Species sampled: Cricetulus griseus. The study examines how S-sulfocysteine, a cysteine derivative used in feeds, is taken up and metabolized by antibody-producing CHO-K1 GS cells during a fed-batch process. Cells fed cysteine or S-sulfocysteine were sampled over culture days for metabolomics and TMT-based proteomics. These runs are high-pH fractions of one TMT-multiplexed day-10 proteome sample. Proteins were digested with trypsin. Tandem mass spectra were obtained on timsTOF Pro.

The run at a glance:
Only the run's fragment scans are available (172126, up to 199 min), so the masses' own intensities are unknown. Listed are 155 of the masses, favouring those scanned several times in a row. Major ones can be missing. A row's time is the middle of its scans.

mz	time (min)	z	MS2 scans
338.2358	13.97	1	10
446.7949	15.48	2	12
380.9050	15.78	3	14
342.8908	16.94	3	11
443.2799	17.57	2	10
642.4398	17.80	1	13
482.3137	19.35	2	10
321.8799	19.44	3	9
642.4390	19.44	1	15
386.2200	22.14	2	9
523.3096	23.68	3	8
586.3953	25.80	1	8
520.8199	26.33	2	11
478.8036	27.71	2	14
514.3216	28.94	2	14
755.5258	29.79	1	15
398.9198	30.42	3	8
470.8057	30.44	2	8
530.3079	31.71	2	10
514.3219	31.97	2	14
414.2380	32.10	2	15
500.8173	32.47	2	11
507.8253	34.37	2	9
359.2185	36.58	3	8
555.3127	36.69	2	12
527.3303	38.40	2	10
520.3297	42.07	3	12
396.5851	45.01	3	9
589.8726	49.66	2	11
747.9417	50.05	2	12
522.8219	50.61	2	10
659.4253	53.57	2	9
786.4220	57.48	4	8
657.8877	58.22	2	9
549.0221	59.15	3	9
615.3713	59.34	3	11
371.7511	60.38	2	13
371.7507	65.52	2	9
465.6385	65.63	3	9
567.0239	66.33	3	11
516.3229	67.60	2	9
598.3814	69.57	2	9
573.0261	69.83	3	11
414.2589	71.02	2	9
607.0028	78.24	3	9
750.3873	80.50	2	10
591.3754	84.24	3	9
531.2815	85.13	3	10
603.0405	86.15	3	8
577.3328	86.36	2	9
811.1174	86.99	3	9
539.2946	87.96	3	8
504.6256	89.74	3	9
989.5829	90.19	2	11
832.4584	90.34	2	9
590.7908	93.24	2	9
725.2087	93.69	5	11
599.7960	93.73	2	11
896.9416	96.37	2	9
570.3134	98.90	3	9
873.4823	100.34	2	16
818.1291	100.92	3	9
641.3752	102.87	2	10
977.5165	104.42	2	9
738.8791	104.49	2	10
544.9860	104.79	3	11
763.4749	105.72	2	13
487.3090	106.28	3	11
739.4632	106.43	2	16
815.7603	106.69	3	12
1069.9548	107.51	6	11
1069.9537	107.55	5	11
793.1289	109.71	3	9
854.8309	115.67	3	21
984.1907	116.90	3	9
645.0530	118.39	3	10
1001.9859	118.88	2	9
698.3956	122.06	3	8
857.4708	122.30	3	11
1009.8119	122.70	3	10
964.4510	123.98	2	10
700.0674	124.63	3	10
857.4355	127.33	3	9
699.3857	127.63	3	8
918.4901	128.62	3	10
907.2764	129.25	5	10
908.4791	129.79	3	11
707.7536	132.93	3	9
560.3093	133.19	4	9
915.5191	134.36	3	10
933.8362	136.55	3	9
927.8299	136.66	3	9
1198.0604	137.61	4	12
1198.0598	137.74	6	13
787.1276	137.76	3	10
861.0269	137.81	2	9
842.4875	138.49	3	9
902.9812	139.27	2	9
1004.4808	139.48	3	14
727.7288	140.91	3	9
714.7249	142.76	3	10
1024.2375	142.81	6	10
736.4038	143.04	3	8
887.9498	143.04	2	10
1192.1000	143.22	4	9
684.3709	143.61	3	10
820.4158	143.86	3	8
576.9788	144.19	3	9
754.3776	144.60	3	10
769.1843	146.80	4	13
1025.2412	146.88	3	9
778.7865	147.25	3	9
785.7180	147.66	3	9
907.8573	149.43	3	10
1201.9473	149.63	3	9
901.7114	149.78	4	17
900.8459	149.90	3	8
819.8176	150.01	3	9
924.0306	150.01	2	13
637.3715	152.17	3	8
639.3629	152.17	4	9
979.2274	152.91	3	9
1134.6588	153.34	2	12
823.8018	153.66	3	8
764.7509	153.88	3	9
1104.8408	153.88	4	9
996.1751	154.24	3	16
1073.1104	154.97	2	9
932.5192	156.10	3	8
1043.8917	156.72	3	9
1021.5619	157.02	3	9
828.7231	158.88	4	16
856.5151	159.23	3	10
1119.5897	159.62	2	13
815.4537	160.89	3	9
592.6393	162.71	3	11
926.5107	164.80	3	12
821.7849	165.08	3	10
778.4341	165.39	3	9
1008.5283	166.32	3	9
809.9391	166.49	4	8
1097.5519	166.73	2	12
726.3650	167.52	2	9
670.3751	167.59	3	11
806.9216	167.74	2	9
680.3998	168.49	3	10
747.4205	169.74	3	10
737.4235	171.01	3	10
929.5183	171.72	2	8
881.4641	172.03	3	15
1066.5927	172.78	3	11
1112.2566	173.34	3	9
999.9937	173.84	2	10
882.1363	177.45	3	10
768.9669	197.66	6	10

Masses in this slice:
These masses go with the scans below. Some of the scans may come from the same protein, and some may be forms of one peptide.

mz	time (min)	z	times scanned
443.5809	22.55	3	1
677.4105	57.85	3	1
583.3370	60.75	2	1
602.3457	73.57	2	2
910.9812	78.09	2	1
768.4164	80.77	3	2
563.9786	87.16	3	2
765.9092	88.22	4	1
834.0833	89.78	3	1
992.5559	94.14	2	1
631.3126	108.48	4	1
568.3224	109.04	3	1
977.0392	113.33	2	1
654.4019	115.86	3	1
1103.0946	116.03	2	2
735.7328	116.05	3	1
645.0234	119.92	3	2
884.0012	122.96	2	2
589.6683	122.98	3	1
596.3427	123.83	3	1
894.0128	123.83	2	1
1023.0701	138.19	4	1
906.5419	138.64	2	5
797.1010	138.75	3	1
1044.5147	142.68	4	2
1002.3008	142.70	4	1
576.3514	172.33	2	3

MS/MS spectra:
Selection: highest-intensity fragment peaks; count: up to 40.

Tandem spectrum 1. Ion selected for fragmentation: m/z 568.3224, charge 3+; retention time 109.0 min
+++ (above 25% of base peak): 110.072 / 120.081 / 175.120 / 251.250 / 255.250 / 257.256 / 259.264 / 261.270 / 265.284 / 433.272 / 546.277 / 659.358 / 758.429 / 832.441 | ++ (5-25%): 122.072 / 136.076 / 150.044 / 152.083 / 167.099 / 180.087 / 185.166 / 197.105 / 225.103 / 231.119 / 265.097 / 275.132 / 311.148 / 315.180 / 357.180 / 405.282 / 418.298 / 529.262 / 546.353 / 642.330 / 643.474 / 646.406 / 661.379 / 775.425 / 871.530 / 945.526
Hits:
#1 (tmtpro)-QLDNGLVLFSHR [0.99]
From: Chondroitin sulfate proteoglycan 4 (I79_003599, G3H0E4)
Assignments:
m/z 110.072: imm. H
m/z 120.081: imm. F
m/z 175.120: y1
m/z 405.282: a1
m/z 433.272: b1
m/z 529.262: y4-17
m/z 546.277: y4
m/z 546.353: b2
m/z 642.330: y5-17
m/z 659.358: y5
m/z 661.379: b3
m/z 758.429: y6
m/z 775.425: b4
m/z 832.441: b5
m/z 871.530: y7
m/z 945.526: b6

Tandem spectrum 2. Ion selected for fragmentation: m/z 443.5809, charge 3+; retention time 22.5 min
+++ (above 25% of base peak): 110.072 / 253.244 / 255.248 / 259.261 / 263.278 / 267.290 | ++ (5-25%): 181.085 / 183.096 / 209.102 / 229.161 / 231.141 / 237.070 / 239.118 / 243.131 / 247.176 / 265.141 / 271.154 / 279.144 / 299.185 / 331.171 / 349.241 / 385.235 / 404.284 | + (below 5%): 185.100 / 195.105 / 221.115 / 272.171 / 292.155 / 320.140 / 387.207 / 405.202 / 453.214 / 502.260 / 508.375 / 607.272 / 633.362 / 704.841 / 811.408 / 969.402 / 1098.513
Hits: no reliable match

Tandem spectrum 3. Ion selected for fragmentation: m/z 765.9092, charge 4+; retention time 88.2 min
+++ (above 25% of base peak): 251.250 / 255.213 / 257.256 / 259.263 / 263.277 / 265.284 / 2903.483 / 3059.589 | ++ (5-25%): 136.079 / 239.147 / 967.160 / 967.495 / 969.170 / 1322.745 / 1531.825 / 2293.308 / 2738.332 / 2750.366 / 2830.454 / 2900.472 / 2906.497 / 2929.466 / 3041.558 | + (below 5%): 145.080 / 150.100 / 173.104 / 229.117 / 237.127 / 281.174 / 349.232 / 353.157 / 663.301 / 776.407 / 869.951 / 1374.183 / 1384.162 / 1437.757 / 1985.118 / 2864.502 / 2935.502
Hits:
#1 (tmtpro)-FSTYASDK(tmtpro)DDNK(tmtpro)LSEASGGR [0.60]
#2 something unlisted [0.40]
From: Zinc finger CCCH domain-containing protein 15 (Zc3h15, A0A3L7HGA2), if the peptide is right
Assignments:
m/z 136.079: imm. Y
m/z 663.301: y7
m/z 776.407: y8
m/z 869.951: b10^2
m/z 1322.745: y10
m/z 1437.757: y11
m/z 1985.118: y13

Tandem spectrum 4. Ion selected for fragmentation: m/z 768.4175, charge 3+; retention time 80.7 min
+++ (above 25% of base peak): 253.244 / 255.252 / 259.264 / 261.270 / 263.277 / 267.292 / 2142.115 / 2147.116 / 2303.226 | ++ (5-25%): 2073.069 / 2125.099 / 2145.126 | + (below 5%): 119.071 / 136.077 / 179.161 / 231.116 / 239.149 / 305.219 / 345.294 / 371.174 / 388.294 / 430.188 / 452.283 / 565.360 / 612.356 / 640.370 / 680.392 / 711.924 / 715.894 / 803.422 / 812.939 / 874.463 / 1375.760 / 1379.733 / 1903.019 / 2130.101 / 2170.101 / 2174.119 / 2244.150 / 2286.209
Hits:
#1 (tmtpro)-FSTYASDK(tmtpro)DDNK(tmtpro) [0.90]
From: Zinc finger CCCH domain-containing protein 15 (Zc3h15, A0A3L7HGA2)
Assignments:
m/z 136.077: imm. Y
m/z 452.283: b1
m/z 565.360: y2
m/z 612.356: a3
m/z 640.370: b3
m/z 680.392: y3
m/z 803.422: b4
m/z 874.463: b5
m/z 2303.226: precursor

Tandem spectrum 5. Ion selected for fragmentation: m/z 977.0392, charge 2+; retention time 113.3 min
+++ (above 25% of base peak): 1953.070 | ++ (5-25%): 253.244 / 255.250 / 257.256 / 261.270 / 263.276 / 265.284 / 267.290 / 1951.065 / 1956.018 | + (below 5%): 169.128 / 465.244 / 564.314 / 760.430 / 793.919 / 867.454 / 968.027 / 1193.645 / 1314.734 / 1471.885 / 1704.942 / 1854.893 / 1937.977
Hits:
#1 (tmtpro)-C(cam)VPVPGESSWVK(tmtpro) [0.80]
#2 something unlisted [0.20]
From: Mini-chromosome maintenance complex-binding protein (Mcmbp, A0A8C2QEH9), if the peptide is right
Assignments:
m/z 465.244: b1
m/z 564.314: b2
m/z 760.430: b4
m/z 968.027: precursor-18^2
m/z 1193.645: y8
m/z 1953.070: precursor

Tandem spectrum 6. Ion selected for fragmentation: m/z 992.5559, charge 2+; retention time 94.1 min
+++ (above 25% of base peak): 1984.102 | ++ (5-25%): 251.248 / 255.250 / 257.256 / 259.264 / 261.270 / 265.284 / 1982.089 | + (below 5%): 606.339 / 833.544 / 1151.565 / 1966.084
Hits:
#1 (tmtpro)-VSDGMQASAPATLK(tmtpro) [0.60]
#2 something unlisted [0.40]
From: Chondroitin sulfate proteoglycan 4 (I79_003599, G3H0E4), if the peptide is right
Assignments:
m/z 606.339: b3
m/z 833.544: y5
m/z 1151.565: b9
m/z 1984.102: precursor

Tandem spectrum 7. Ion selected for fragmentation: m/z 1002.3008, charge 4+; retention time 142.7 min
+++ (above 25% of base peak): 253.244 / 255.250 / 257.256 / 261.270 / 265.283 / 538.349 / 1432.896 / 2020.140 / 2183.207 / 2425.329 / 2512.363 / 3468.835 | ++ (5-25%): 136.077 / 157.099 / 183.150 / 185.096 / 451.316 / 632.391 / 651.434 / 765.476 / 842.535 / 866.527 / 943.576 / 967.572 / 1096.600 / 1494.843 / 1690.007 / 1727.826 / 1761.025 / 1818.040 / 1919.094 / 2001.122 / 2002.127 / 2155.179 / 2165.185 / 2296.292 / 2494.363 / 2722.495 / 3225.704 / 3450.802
Hits:
#1 (tmtpro)-VIDPITGK(tmtpro)PC(cam)AGTTYLESPLTSETTNLSK(tmtpro) [0.99]
From: Small ribosomal subunit protein uS17m (Mrps17, G3I2M4)
Assignments:
m/z 136.077: imm. Y
m/z 451.316: y1
m/z 538.349: y2
m/z 632.391: b3
m/z 651.434: y3
m/z 765.476: y4
m/z 842.535: b5
m/z 866.527: y5
m/z 943.576: b6
m/z 967.572: y6
m/z 1096.600: y7
m/z 1432.896: b8
m/z 1494.843: y11
m/z 1690.007: b10
m/z 1761.025: b11
m/z 1818.040: b12
m/z 1919.094: b13
m/z 2002.127: b14-18
m/z 2020.140: b14
m/z 2165.185: b15-18
m/z 2183.207: b15
m/z 2296.292: b16
m/z 2425.329: b17
m/z 2494.363: b18-18
m/z 2512.363: b18
m/z 2722.495: b20
m/z 3450.802: b27-18
m/z 3468.835: b27

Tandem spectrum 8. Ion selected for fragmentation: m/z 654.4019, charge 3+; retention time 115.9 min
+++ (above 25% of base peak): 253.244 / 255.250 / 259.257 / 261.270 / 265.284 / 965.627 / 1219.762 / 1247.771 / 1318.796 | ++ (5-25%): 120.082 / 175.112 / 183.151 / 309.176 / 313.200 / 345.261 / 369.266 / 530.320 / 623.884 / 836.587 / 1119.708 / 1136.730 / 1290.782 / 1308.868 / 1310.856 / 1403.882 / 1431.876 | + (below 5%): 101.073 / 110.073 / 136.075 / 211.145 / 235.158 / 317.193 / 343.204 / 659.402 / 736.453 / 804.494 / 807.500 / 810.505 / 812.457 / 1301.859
Hits:
#1 (tmtpro)-K(tmtpro)VEPGQAIPLTTV [0.99]
From: Chondroitin sulfate proteoglycan 4 (I79_003599, G3H0E4)
Assignments:
m/z 369.266: b1^2
m/z 530.320: y5
m/z 836.587: b2
m/z 965.627: b3
m/z 1119.708: b5
m/z 1219.762: a6
m/z 1247.771: b6
m/z 1318.796: b7
m/z 1403.882: a8
m/z 1431.876: b8

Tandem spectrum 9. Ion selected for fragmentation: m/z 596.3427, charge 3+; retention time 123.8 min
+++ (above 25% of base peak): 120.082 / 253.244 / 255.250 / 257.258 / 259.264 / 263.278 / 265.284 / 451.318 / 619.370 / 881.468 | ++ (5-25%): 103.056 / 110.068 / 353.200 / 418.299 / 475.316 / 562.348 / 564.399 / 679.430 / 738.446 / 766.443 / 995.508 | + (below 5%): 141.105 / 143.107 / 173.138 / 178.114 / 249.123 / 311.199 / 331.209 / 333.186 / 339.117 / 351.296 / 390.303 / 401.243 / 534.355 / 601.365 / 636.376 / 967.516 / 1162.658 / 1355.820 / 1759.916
Hits:
#1 (tmtpro)-IGSGFDNIDIK(tmtpro) [0.99]
From: C-terminal-binding protein 1 (Ctbp1, A0A8C2LDI0)
Assignments:
m/z 120.082: imm. F
m/z 331.209: y3-18^2
m/z 390.303: a1
m/z 418.299: b1
m/z 451.318: y1
m/z 475.316: b2
m/z 534.355: a3
m/z 562.348: b3
m/z 564.399: y2
m/z 601.365: b4-18
m/z 619.370: b4
m/z 679.430: y3
m/z 738.446: a5
m/z 766.443: b5
m/z 881.468: b6
m/z 967.516: a7
m/z 995.508: b7

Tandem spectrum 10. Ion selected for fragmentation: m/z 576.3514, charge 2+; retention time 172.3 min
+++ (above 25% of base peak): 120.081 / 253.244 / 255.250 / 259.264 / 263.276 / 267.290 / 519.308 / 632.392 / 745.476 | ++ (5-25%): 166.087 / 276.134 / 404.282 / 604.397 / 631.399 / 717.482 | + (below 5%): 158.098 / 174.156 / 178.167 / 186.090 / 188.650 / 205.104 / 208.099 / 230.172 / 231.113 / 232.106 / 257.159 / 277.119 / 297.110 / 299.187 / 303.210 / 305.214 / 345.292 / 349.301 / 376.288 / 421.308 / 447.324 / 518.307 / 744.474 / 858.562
Hits:
#1 (tmtpro)-VDLLLQF [0.99]
From: Chondroitin sulfate proteoglycan 4 (I79_003599, G3H0E4)
Assignments:
m/z 120.081: imm. F
m/z 166.087: y1
m/z 276.134: y2-18
m/z 277.119: y2-17
m/z 305.214: whole tag
m/z 376.288: a1
m/z 404.282: b1
m/z 519.308: b2
m/z 604.397: a3
m/z 632.392: b3
m/z 717.482: a4
m/z 745.476: b4
m/z 858.562: b5

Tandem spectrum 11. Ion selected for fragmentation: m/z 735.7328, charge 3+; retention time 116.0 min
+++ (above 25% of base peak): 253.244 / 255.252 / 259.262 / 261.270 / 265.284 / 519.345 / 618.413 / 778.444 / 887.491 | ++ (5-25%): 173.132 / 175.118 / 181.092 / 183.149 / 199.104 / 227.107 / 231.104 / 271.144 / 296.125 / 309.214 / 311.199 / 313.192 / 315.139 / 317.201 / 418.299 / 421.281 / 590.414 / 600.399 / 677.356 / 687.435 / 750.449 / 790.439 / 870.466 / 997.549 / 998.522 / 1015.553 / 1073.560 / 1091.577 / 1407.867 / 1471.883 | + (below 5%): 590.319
Hits:
#1 (tmtpro)-LTVC(cam)PESVQPLSSQSLR [0.99]
From: Chondroitin sulfate proteoglycan 4 (I79_003599, G3H0E4)
Assignments:
m/z 175.118: y1
m/z 418.299: b1
m/z 519.345: b2
m/z 590.319: y5
m/z 590.414: a3
m/z 600.399: b3-18
m/z 618.413: b3
m/z 677.356: y6
m/z 750.449: a4
m/z 778.444: b4
m/z 790.439: y7
m/z 870.466: y8-17
m/z 887.491: y8
m/z 997.549: y9-18
m/z 998.522: y9-17
m/z 1015.553: y9
m/z 1073.560: b7-18
m/z 1091.577: b7

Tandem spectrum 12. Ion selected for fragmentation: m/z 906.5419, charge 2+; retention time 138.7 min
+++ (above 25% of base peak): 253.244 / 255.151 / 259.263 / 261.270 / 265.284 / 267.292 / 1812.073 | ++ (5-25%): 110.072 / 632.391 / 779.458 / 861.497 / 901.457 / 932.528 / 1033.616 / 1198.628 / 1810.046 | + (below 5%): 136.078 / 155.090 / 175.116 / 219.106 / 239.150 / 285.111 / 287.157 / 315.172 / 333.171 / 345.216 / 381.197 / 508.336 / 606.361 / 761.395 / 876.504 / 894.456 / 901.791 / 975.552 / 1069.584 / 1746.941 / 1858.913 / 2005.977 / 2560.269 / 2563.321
Hits: none found

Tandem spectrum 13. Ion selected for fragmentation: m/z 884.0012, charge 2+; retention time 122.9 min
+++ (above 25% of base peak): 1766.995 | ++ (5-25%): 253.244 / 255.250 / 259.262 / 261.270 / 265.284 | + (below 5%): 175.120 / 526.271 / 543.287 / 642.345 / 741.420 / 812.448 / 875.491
Hits:
#1 (tmtpro)-SYSVALLSVPEAAR [0.90]
From: Chondroitin sulfate proteoglycan 4 (I79_003599, G3H0E4)
Assignments:
m/z 175.120: y1
m/z 526.271: y5-17
m/z 543.287: y5
m/z 642.345: b3
m/z 741.420: b4
m/z 812.448: b5
m/z 875.491: precursor-17^2
m/z 1766.995: precursor

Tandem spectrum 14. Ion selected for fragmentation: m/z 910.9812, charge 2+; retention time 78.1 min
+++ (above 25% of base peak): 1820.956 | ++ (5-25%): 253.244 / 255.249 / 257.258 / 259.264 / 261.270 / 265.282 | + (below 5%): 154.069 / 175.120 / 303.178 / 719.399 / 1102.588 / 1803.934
Hits:
#1 (tmtpro)-SQQAPLAFQAGDQR [0.60]
#2 something unlisted [0.40]
From: Chondroitin sulfate proteoglycan 4 (I79_003599, G3H0E4), if the peptide is right
Assignments:
m/z 175.120: y1
m/z 303.178: y2
m/z 719.399: b4
m/z 1820.956: precursor

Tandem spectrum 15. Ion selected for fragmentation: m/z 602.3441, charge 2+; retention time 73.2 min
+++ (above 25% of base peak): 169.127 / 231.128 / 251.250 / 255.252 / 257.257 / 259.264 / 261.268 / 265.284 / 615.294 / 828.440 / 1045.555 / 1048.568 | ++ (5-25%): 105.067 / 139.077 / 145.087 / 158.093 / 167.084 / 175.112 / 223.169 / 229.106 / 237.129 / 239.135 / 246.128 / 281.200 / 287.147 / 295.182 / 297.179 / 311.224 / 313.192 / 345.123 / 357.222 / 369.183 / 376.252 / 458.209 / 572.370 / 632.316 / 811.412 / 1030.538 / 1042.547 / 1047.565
Hits:
#1 (tmtpro)-APVPSC(cam)LR [0.90]
From: Chondroitin sulfate proteoglycan 4 (I79_003599, G3H0E4)
Assignments:
m/z 158.093: y1-17
m/z 376.252: b1
m/z 572.370: b3
m/z 615.294: y5-17
m/z 632.316: y5
m/z 811.412: y7-17
m/z 828.440: y7

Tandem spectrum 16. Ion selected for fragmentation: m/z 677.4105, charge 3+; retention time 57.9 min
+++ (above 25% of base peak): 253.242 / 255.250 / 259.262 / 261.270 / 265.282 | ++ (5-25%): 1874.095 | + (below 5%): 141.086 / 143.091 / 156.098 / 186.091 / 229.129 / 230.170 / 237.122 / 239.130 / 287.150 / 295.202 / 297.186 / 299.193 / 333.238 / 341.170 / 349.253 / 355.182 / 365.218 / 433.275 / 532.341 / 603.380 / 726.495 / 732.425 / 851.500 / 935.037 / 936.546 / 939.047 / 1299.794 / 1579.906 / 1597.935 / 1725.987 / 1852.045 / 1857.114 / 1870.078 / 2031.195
Hits:
#1 (tmtpro)-QVAQSEAEK(tmtpro)K(tmtpro) [0.90]
From: Zinc finger CCCH domain-containing protein 15 (Zc3h15, A0A3L7HGA2)
Assignments:
m/z 433.275: b1
m/z 532.341: b2
m/z 603.380: b3
m/z 1299.794: y6
m/z 1579.906: b9
m/z 1597.935: y9

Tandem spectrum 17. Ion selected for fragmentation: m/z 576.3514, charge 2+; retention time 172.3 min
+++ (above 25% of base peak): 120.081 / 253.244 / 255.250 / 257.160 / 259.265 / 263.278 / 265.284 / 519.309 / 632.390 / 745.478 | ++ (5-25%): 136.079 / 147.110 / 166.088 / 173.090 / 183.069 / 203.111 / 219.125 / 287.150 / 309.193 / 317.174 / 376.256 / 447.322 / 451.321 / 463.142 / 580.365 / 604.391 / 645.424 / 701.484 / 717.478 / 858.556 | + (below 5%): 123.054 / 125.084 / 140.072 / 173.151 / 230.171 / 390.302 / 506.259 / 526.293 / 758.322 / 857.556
The same precursor as scan 10 and at about the same time. Shared peaks include that scan's b2, b3, b4, b5 and y1.
Hits:
#1 (tmtpro)-VDLLLQF [0.95]
From: Chondroitin sulfate proteoglycan 4 (I79_003599, G3H0E4)
Assignments:
m/z 120.081: imm. F
m/z 166.088: y1
m/z 519.309: b2
m/z 604.391: a3
m/z 632.390: b3
m/z 717.478: a4
m/z 745.478: b4
m/z 858.556: b5

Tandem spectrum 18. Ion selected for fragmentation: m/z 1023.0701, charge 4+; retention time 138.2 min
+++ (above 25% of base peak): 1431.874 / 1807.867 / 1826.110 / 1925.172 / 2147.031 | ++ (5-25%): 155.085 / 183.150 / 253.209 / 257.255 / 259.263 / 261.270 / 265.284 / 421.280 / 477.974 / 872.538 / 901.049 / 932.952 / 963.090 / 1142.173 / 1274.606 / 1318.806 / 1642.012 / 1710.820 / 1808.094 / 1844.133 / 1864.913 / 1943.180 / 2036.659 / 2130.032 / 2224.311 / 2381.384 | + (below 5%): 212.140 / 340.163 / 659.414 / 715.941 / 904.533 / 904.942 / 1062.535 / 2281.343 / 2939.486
Hits:
#1 (tmtpro)-K(tmtpro)VEPGQAIPLTTVPGQGPPPGGQPDPELLQFC(cam)R [0.90]
From: Chondroitin sulfate proteoglycan 4 (I79_003599, G3H0E4)
Assignments:
m/z 340.163: int PGQG
m/z 932.952: y17^2
m/z 963.090: b13-18^2
m/z 1062.535: y8
m/z 1274.606: y10
m/z 1318.806: b7
m/z 1431.874: b8
m/z 1642.012: b10
m/z 1710.820: y15
m/z 1807.867: y16
m/z 1826.110: b12-18
m/z 1864.913: y17
m/z 1925.172: b13-18
m/z 1943.180: b13
m/z 2147.031: y20

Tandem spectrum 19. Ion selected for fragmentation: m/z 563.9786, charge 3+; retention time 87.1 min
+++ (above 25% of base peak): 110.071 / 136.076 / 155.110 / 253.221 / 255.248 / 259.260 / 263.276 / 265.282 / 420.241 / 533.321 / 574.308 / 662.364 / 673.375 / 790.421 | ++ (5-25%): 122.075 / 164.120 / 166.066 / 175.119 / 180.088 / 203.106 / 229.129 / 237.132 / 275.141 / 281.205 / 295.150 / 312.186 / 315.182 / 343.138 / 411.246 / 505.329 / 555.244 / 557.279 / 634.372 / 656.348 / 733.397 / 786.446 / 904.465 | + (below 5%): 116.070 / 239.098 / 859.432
Hits:
#1 (tmtpro)-DLEAGNIVYVHR [0.99]
From: Chondroitin sulfate proteoglycan 4 (I79_003599, G3H0E4)
Assignments:
m/z 110.071: imm. H
m/z 136.076: imm. Y
m/z 175.119: y1
m/z 237.132: int VH
m/z 295.150: y2-17
m/z 411.246: y3
m/z 420.241: b1
m/z 505.329: a2
m/z 533.321: b2
m/z 557.279: y4-17
m/z 574.308: y4
m/z 634.372: a3
m/z 656.348: y5-17
m/z 662.364: b3
m/z 673.375: y5
m/z 733.397: b4
m/z 790.421: b5
m/z 904.465: b6

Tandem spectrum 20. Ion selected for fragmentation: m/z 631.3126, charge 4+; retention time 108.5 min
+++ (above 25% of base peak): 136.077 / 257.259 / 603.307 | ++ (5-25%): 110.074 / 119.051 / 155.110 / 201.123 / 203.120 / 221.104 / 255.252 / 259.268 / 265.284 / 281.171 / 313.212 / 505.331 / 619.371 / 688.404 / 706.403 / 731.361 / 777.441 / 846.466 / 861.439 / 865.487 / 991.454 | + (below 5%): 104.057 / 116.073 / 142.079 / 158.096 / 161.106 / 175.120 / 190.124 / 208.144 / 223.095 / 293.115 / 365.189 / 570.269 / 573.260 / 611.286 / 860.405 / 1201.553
Hits:
#1 (tmtpro)-SLNSASYLYEVMEQPHHGR [0.99]
From: Chondroitin sulfate proteoglycan 4 (I79_003599, G3H0E4)
Assignments:
m/z 110.074: imm. H
m/z 136.077: imm. Y
m/z 175.120: y1
m/z 505.331: b2
m/z 603.307: y5
m/z 619.371: b3
m/z 688.404: b4-18
m/z 706.403: b4
m/z 731.361: y6
m/z 777.441: b5
m/z 846.466: b6-18
m/z 860.405: y7
m/z 991.454: y8
m/z 1201.553: y10-18

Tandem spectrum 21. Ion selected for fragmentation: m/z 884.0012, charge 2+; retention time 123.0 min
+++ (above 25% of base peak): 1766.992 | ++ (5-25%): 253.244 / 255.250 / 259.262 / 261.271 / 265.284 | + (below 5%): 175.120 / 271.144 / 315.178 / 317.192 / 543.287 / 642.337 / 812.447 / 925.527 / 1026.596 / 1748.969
Same precursor as scan 13 and at about the same time. Shared peaks include that scan's b3, b5, y1 and y5.
Hits:
#1 (tmtpro)-SYSVALLSVPEAAR [0.90]
From: Chondroitin sulfate proteoglycan 4 (I79_003599, G3H0E4)
Assignments:
m/z 175.120: y1
m/z 317.192: y3
m/z 543.287: y5
m/z 642.337: b3
m/z 812.447: b5
m/z 925.527: b6
m/z 1026.596: y10
m/z 1766.992: precursor

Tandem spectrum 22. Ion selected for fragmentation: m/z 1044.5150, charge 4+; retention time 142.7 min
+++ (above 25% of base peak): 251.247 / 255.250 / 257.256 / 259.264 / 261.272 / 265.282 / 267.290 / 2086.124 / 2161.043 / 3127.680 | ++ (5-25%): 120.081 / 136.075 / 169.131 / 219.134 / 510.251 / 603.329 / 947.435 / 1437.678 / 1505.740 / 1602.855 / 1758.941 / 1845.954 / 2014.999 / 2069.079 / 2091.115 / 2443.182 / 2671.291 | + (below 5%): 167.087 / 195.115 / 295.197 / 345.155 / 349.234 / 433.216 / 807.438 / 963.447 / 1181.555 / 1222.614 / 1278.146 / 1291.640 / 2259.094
Hits:
#1 (tmtpro)-SPPSAGYLVMVSHGASADEPPSLDPVQSFSQEAVNSGR [0.60]
#2 something unlisted [0.40]
From: Chondroitin sulfate proteoglycan 4 (I79_003599, G3H0E4), if the peptide is right
Assignments:
m/z 120.081: imm. F
m/z 136.075: imm. Y
m/z 433.216: y4
m/z 603.329: y6
m/z 1181.555: y11
m/z 1278.146: b23^2
m/z 1505.740: y14
m/z 1758.941: b15
m/z 1845.954: b16
m/z 2014.999: y19
m/z 2161.043: b19
m/z 2259.094: y21

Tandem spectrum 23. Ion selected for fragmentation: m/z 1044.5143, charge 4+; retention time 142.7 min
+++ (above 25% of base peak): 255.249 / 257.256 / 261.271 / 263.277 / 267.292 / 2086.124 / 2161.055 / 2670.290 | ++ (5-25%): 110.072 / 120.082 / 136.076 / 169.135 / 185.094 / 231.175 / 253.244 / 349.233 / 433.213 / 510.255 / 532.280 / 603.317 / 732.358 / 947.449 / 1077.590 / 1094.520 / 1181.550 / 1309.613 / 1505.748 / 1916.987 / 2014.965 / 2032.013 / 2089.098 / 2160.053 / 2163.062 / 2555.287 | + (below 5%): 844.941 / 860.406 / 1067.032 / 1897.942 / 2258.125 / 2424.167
Hits:
#1 (tmtpro)-SPPSAGYLVMVSHGASADEPPSLDPVQSFSQEAVNSGR [0.90]
From: Chondroitin sulfate proteoglycan 4 (I79_003599, G3H0E4)
Assignments:
m/z 110.072: imm. H
m/z 120.082: imm. F
m/z 136.076: imm. Y
m/z 433.213: y4
m/z 510.255: int PPSLD
m/z 532.280: y5
m/z 603.317: y6
m/z 732.358: y7
m/z 860.406: y8
m/z 947.449: y9
m/z 1077.590: b8
m/z 1094.520: y10
m/z 1181.550: y11
m/z 1309.613: y12
m/z 1505.748: y14
m/z 1916.987: b17
m/z 2014.965: y19
m/z 2032.013: b18
m/z 2161.055: b19
m/z 2258.125: b20
m/z 2424.167: b22-18
m/z 2555.287: b23
m/z 2670.290: b24

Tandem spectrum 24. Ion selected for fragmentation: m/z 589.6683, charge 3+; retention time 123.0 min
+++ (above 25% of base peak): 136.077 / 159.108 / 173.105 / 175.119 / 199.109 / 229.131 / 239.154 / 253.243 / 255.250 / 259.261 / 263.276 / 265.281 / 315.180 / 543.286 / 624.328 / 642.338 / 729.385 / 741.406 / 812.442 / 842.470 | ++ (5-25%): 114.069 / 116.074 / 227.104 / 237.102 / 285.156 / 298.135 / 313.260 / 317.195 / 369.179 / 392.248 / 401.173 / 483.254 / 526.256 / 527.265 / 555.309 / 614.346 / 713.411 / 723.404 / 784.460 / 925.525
The same neutral mass as scan 13, at another charge and at about the same time. Recurring here: scan 13's b3, b4, b5, y1 and y5.
Hits:
#1 (tmtpro)-SYSVALLSVPEAAR [0.99]
From: Chondroitin sulfate proteoglycan 4 (I79_003599, G3H0E4)
Assignments:
m/z 136.077: imm. Y
m/z 175.119: y1
m/z 229.131: y2-17
m/z 317.195: y3
m/z 392.248: b1
m/z 526.256: y5-17
m/z 543.286: y5
m/z 555.309: b2
m/z 614.346: a3
m/z 624.328: b3-18
m/z 642.338: b3
m/z 713.411: a4
m/z 723.404: b4-18
m/z 729.385: y7
m/z 741.406: b4
m/z 812.442: b5
m/z 842.470: y8
m/z 925.525: b6

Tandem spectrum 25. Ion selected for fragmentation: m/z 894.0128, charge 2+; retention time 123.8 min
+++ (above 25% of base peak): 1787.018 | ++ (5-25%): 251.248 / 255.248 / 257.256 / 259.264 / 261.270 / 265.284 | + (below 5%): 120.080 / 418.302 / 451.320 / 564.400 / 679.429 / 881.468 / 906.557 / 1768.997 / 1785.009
Same neutral mass as scan 9, at another charge and at about the same time. The peaks in common include that scan's b1, b6, y1, y2 and y3.
Hits:
#1 (tmtpro)-IGSGFDNIDIK(tmtpro) [0.90]
From: C-terminal-binding protein 1 (Ctbp1, A0A8C2LDI0)
Assignments:
m/z 120.080: imm. F
m/z 418.302: b1
m/z 451.320: y1
m/z 564.400: y2
m/z 679.429: y3
m/z 881.468: b6
m/z 906.557: y5
m/z 1787.018: precursor

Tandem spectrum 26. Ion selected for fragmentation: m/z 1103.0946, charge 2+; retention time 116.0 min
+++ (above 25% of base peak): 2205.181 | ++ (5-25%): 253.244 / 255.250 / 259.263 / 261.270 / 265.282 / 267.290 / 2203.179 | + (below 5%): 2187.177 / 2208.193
Hits:
#1 (tmtpro)-LTVC(cam)PESVQPLSSQSLR [0.60]
#2 something unlisted [0.40]
From: Chondroitin sulfate proteoglycan 4 (I79_003599, G3H0E4), if the peptide is right
Assignments:
m/z 2205.181: precursor

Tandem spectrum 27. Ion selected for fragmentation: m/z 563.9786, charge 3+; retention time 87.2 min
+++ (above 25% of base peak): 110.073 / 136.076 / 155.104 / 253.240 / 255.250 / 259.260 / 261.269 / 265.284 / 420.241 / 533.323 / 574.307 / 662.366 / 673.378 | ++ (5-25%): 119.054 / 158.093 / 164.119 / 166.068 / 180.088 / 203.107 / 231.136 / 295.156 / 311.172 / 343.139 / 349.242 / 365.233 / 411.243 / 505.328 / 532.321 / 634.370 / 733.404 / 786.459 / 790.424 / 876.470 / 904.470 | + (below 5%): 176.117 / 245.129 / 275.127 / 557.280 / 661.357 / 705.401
Same precursor as scan 19 and at about the same time. Recurring here: that scan's b2, b3, b4, b5, b6, y3, y4 and y5.
Hits:
#1 (tmtpro)-DLEAGNIVYVHR [0.99]
From: Chondroitin sulfate proteoglycan 4 (I79_003599, G3H0E4)
Assignments:
m/z 110.073: imm. H
m/z 136.076: imm. Y
m/z 158.093: y1-17
m/z 411.243: y3
m/z 420.241: b1
m/z 505.328: a2
m/z 533.323: b2
m/z 557.280: y4-17
m/z 574.307: y4
m/z 634.370: a3
m/z 662.366: b3
m/z 673.378: y5
m/z 733.404: b4
m/z 786.459: y6
m/z 790.424: b5
m/z 876.470: a6
m/z 904.470: b6

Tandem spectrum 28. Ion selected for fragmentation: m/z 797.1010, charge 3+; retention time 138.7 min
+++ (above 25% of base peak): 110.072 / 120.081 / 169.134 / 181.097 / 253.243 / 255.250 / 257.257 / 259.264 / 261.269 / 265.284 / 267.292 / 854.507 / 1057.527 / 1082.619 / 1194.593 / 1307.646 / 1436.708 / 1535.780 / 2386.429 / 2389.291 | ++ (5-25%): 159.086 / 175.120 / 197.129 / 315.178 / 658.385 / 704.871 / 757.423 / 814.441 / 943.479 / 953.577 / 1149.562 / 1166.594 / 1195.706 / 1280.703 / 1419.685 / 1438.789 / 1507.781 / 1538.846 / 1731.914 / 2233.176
Hits:
#1 (tmtpro)-ASFFGENHLEVPVPTALTR [0.99]
From: Chondroitin sulfate proteoglycan 4 (I79_003599, G3H0E4)
Assignments:
m/z 110.072: imm. H
m/z 120.081: imm. F
m/z 169.134: int VP-28
m/z 175.120: y1
m/z 197.129: int VP
m/z 658.385: y6
m/z 757.423: b4
m/z 814.441: b5
m/z 854.507: y8
m/z 943.479: b6
m/z 953.577: y9
m/z 1057.527: b7
m/z 1082.619: y10
m/z 1166.594: a8
m/z 1194.593: b8
m/z 1195.706: y11
m/z 1419.685: b10-17
m/z 1436.708: b10
m/z 1507.781: a11
m/z 1535.780: b11
m/z 1731.914: b13
m/z 2389.291: precursor

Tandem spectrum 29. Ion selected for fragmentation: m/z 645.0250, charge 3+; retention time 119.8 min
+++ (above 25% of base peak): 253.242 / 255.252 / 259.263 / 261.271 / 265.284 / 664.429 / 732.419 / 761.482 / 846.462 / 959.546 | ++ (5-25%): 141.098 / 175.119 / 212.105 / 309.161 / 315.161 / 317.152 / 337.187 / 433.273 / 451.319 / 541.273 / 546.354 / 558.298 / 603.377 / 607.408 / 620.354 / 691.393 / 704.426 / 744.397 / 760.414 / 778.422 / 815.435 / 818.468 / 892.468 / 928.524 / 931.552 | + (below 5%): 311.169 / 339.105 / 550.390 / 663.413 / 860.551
Hits:
#1 (tmtpro)-SLDASNLLASVPASQR [0.99]
From: Chondroitin sulfate proteoglycan 4 (I79_003599, G3H0E4)
Assignments:
m/z 175.119: y1
m/z 541.273: y5-17
m/z 558.298: y5
m/z 620.354: b3
m/z 691.393: b4
m/z 744.397: y7
m/z 760.414: b5-18
m/z 778.422: b5
m/z 815.435: y8
m/z 892.468: b6
m/z 928.524: y9

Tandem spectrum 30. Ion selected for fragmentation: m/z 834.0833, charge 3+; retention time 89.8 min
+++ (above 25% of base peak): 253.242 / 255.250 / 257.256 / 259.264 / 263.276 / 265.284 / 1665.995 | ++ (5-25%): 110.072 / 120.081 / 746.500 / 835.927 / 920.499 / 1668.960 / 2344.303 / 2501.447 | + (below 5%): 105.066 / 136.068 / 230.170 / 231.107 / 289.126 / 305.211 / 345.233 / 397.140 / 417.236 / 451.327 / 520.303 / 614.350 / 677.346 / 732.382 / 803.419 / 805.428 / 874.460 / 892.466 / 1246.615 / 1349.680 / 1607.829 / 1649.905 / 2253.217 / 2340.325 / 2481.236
Hits:
#1 (tmtpro)-LSDGQSFSQSDLQAGHVTYR [0.90]
From: Chondroitin sulfate proteoglycan 4 (I79_003599, G3H0E4)
Assignments:
m/z 110.072: imm. H
m/z 120.081: imm. F
m/z 305.211: whole tag
m/z 732.382: y6
m/z 803.419: y7
m/z 805.428: b5
m/z 874.460: b6-18
m/z 892.466: b6
m/z 1246.615: y11

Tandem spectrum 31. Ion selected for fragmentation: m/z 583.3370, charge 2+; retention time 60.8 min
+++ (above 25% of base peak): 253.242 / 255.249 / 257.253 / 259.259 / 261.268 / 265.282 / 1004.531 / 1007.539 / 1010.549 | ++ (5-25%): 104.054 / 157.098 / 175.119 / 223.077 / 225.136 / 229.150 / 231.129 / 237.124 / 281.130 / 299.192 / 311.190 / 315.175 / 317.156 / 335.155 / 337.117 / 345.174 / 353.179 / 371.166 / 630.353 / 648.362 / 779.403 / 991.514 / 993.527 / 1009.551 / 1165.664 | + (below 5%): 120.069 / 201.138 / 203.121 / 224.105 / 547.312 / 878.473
Hits:
#1 (tmtpro)-GQGTMVLR [0.90]
From: Chondroitin sulfate proteoglycan 4 (I79_003599, G3H0E4)
Assignments:
m/z 104.054: imm. M
m/z 175.119: y1
m/z 547.312: b3
m/z 630.353: b4-18
m/z 648.362: b4
m/z 779.403: b5
m/z 878.473: b6
m/z 1165.664: precursor

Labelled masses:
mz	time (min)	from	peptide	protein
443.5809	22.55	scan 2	no label	-
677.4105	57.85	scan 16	(tmtpro)-QVAQSEAEK(tmtpro)K(tmtpro)	Zc3h15
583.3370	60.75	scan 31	(tmtpro)-GQGTMVLR	Chondroitin sulfate proteoglycan 4 (G3H0E4)
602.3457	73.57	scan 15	(tmtpro)-APVPSC(cam)LR	Chondroitin sulfate proteoglycan 4 (G3H0E4)
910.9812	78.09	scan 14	(tmtpro)-SQQAPLAFQAGDQR (uncertain)	Chondroitin sulfate proteoglycan 4 (G3H0E4), if the peptide is right
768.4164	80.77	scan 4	(tmtpro)-FSTYASDK(tmtpro)DDNK(tmtpro)	Zc3h15
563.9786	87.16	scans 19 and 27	(tmtpro)-DLEAGNIVYVHR	Chondroitin sulfate proteoglycan 4 (G3H0E4)
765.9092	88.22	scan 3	(tmtpro)-FSTYASDK(tmtpro)DDNK(tmtpro)LSEASGGR (uncertain)	Zc3h15, if the peptide is right
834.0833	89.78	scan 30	(tmtpro)-LSDGQSFSQSDLQAGHVTYR	Chondroitin sulfate proteoglycan 4 (G3H0E4)
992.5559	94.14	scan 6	(tmtpro)-VSDGMQASAPATLK(tmtpro) (uncertain)	Chondroitin sulfate proteoglycan 4 (G3H0E4), if the peptide is right
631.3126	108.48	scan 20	(tmtpro)-SLNSASYLYEVMEQPHHGR	Chondroitin sulfate proteoglycan 4 (G3H0E4)
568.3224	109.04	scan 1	(tmtpro)-QLDNGLVLFSHR	Chondroitin sulfate proteoglycan 4 (G3H0E4)
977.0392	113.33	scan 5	(tmtpro)-C(cam)VPVPGESSWVK(tmtpro) (uncertain)	Mcmbp, if the peptide is right
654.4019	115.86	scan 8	(tmtpro)-K(tmtpro)VEPGQAIPLTTV	Chondroitin sulfate proteoglycan 4 (G3H0E4)
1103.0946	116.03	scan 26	(tmtpro)-LTVC(cam)PESVQPLSSQSLR (uncertain)	Chondroitin sulfate proteoglycan 4 (G3H0E4), if the peptide is right
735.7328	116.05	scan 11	(tmtpro)-LTVC(cam)PESVQPLSSQSLR	Chondroitin sulfate proteoglycan 4 (G3H0E4)
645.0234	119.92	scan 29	(tmtpro)-SLDASNLLASVPASQR	Chondroitin sulfate proteoglycan 4 (G3H0E4)
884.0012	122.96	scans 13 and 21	(tmtpro)-SYSVALLSVPEAAR	Chondroitin sulfate proteoglycan 4 (G3H0E4)
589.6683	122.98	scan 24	(tmtpro)-SYSVALLSVPEAAR	Chondroitin sulfate proteoglycan 4 (G3H0E4)
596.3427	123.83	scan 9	(tmtpro)-IGSGFDNIDIK(tmtpro)	Ctbp1
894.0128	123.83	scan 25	(tmtpro)-IGSGFDNIDIK(tmtpro)	Ctbp1
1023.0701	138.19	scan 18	(tmtpro)-K(tmtpro)VEPGQAIPLTTVPGQGPPPGGQPDPELLQFC(cam)R	Chondroitin sulfate proteoglycan 4 (G3H0E4)
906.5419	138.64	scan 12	no label	-
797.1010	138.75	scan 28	(tmtpro)-ASFFGENHLEVPVPTALTR	Chondroitin sulfate proteoglycan 4 (G3H0E4)
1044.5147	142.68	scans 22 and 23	(tmtpro)-SPPSAGYLVMVSHGASADEPPSLDPVQSFSQEAVNSGR	Chondroitin sulfate proteoglycan 4 (G3H0E4)
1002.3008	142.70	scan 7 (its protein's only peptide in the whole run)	(tmtpro)-VIDPITGK(tmtpro)PC(cam)AGTTYLESPLTSETTNLSK(tmtpro)	Mrps17 (rests on one peptide)
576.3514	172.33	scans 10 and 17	(tmtpro)-VDLLLQF	Chondroitin sulfate proteoglycan 4 (G3H0E4)

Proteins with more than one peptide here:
- Scans 1, 8, 10, 11, 13, 15, 17, 18, 19, 20, 21, 23, 24, 27, 28, 29, 30 and 31: 14 peptides of Chondroitin sulfate proteoglycan 4 (I79_003599, G3H0E4). These scans cover residues 30-55, 267-274, 528-535, 620-631, 842-861, 927-945, 1281-1318, 1539-1550, 1591-1607, 1728-1743, 2171-2184 and 2278-2310 of its 2323 residues. Scans 6, 14, 22 and 26 may belong here too.
- Scans 4 and 16: 2 peptides of Zinc finger CCCH domain-containing protein 15 (Zc3h15, A0A3L7HGA2). These scans cover residues 59-68 and 355-366 of its 426 residues. Scan 3 may belong here too.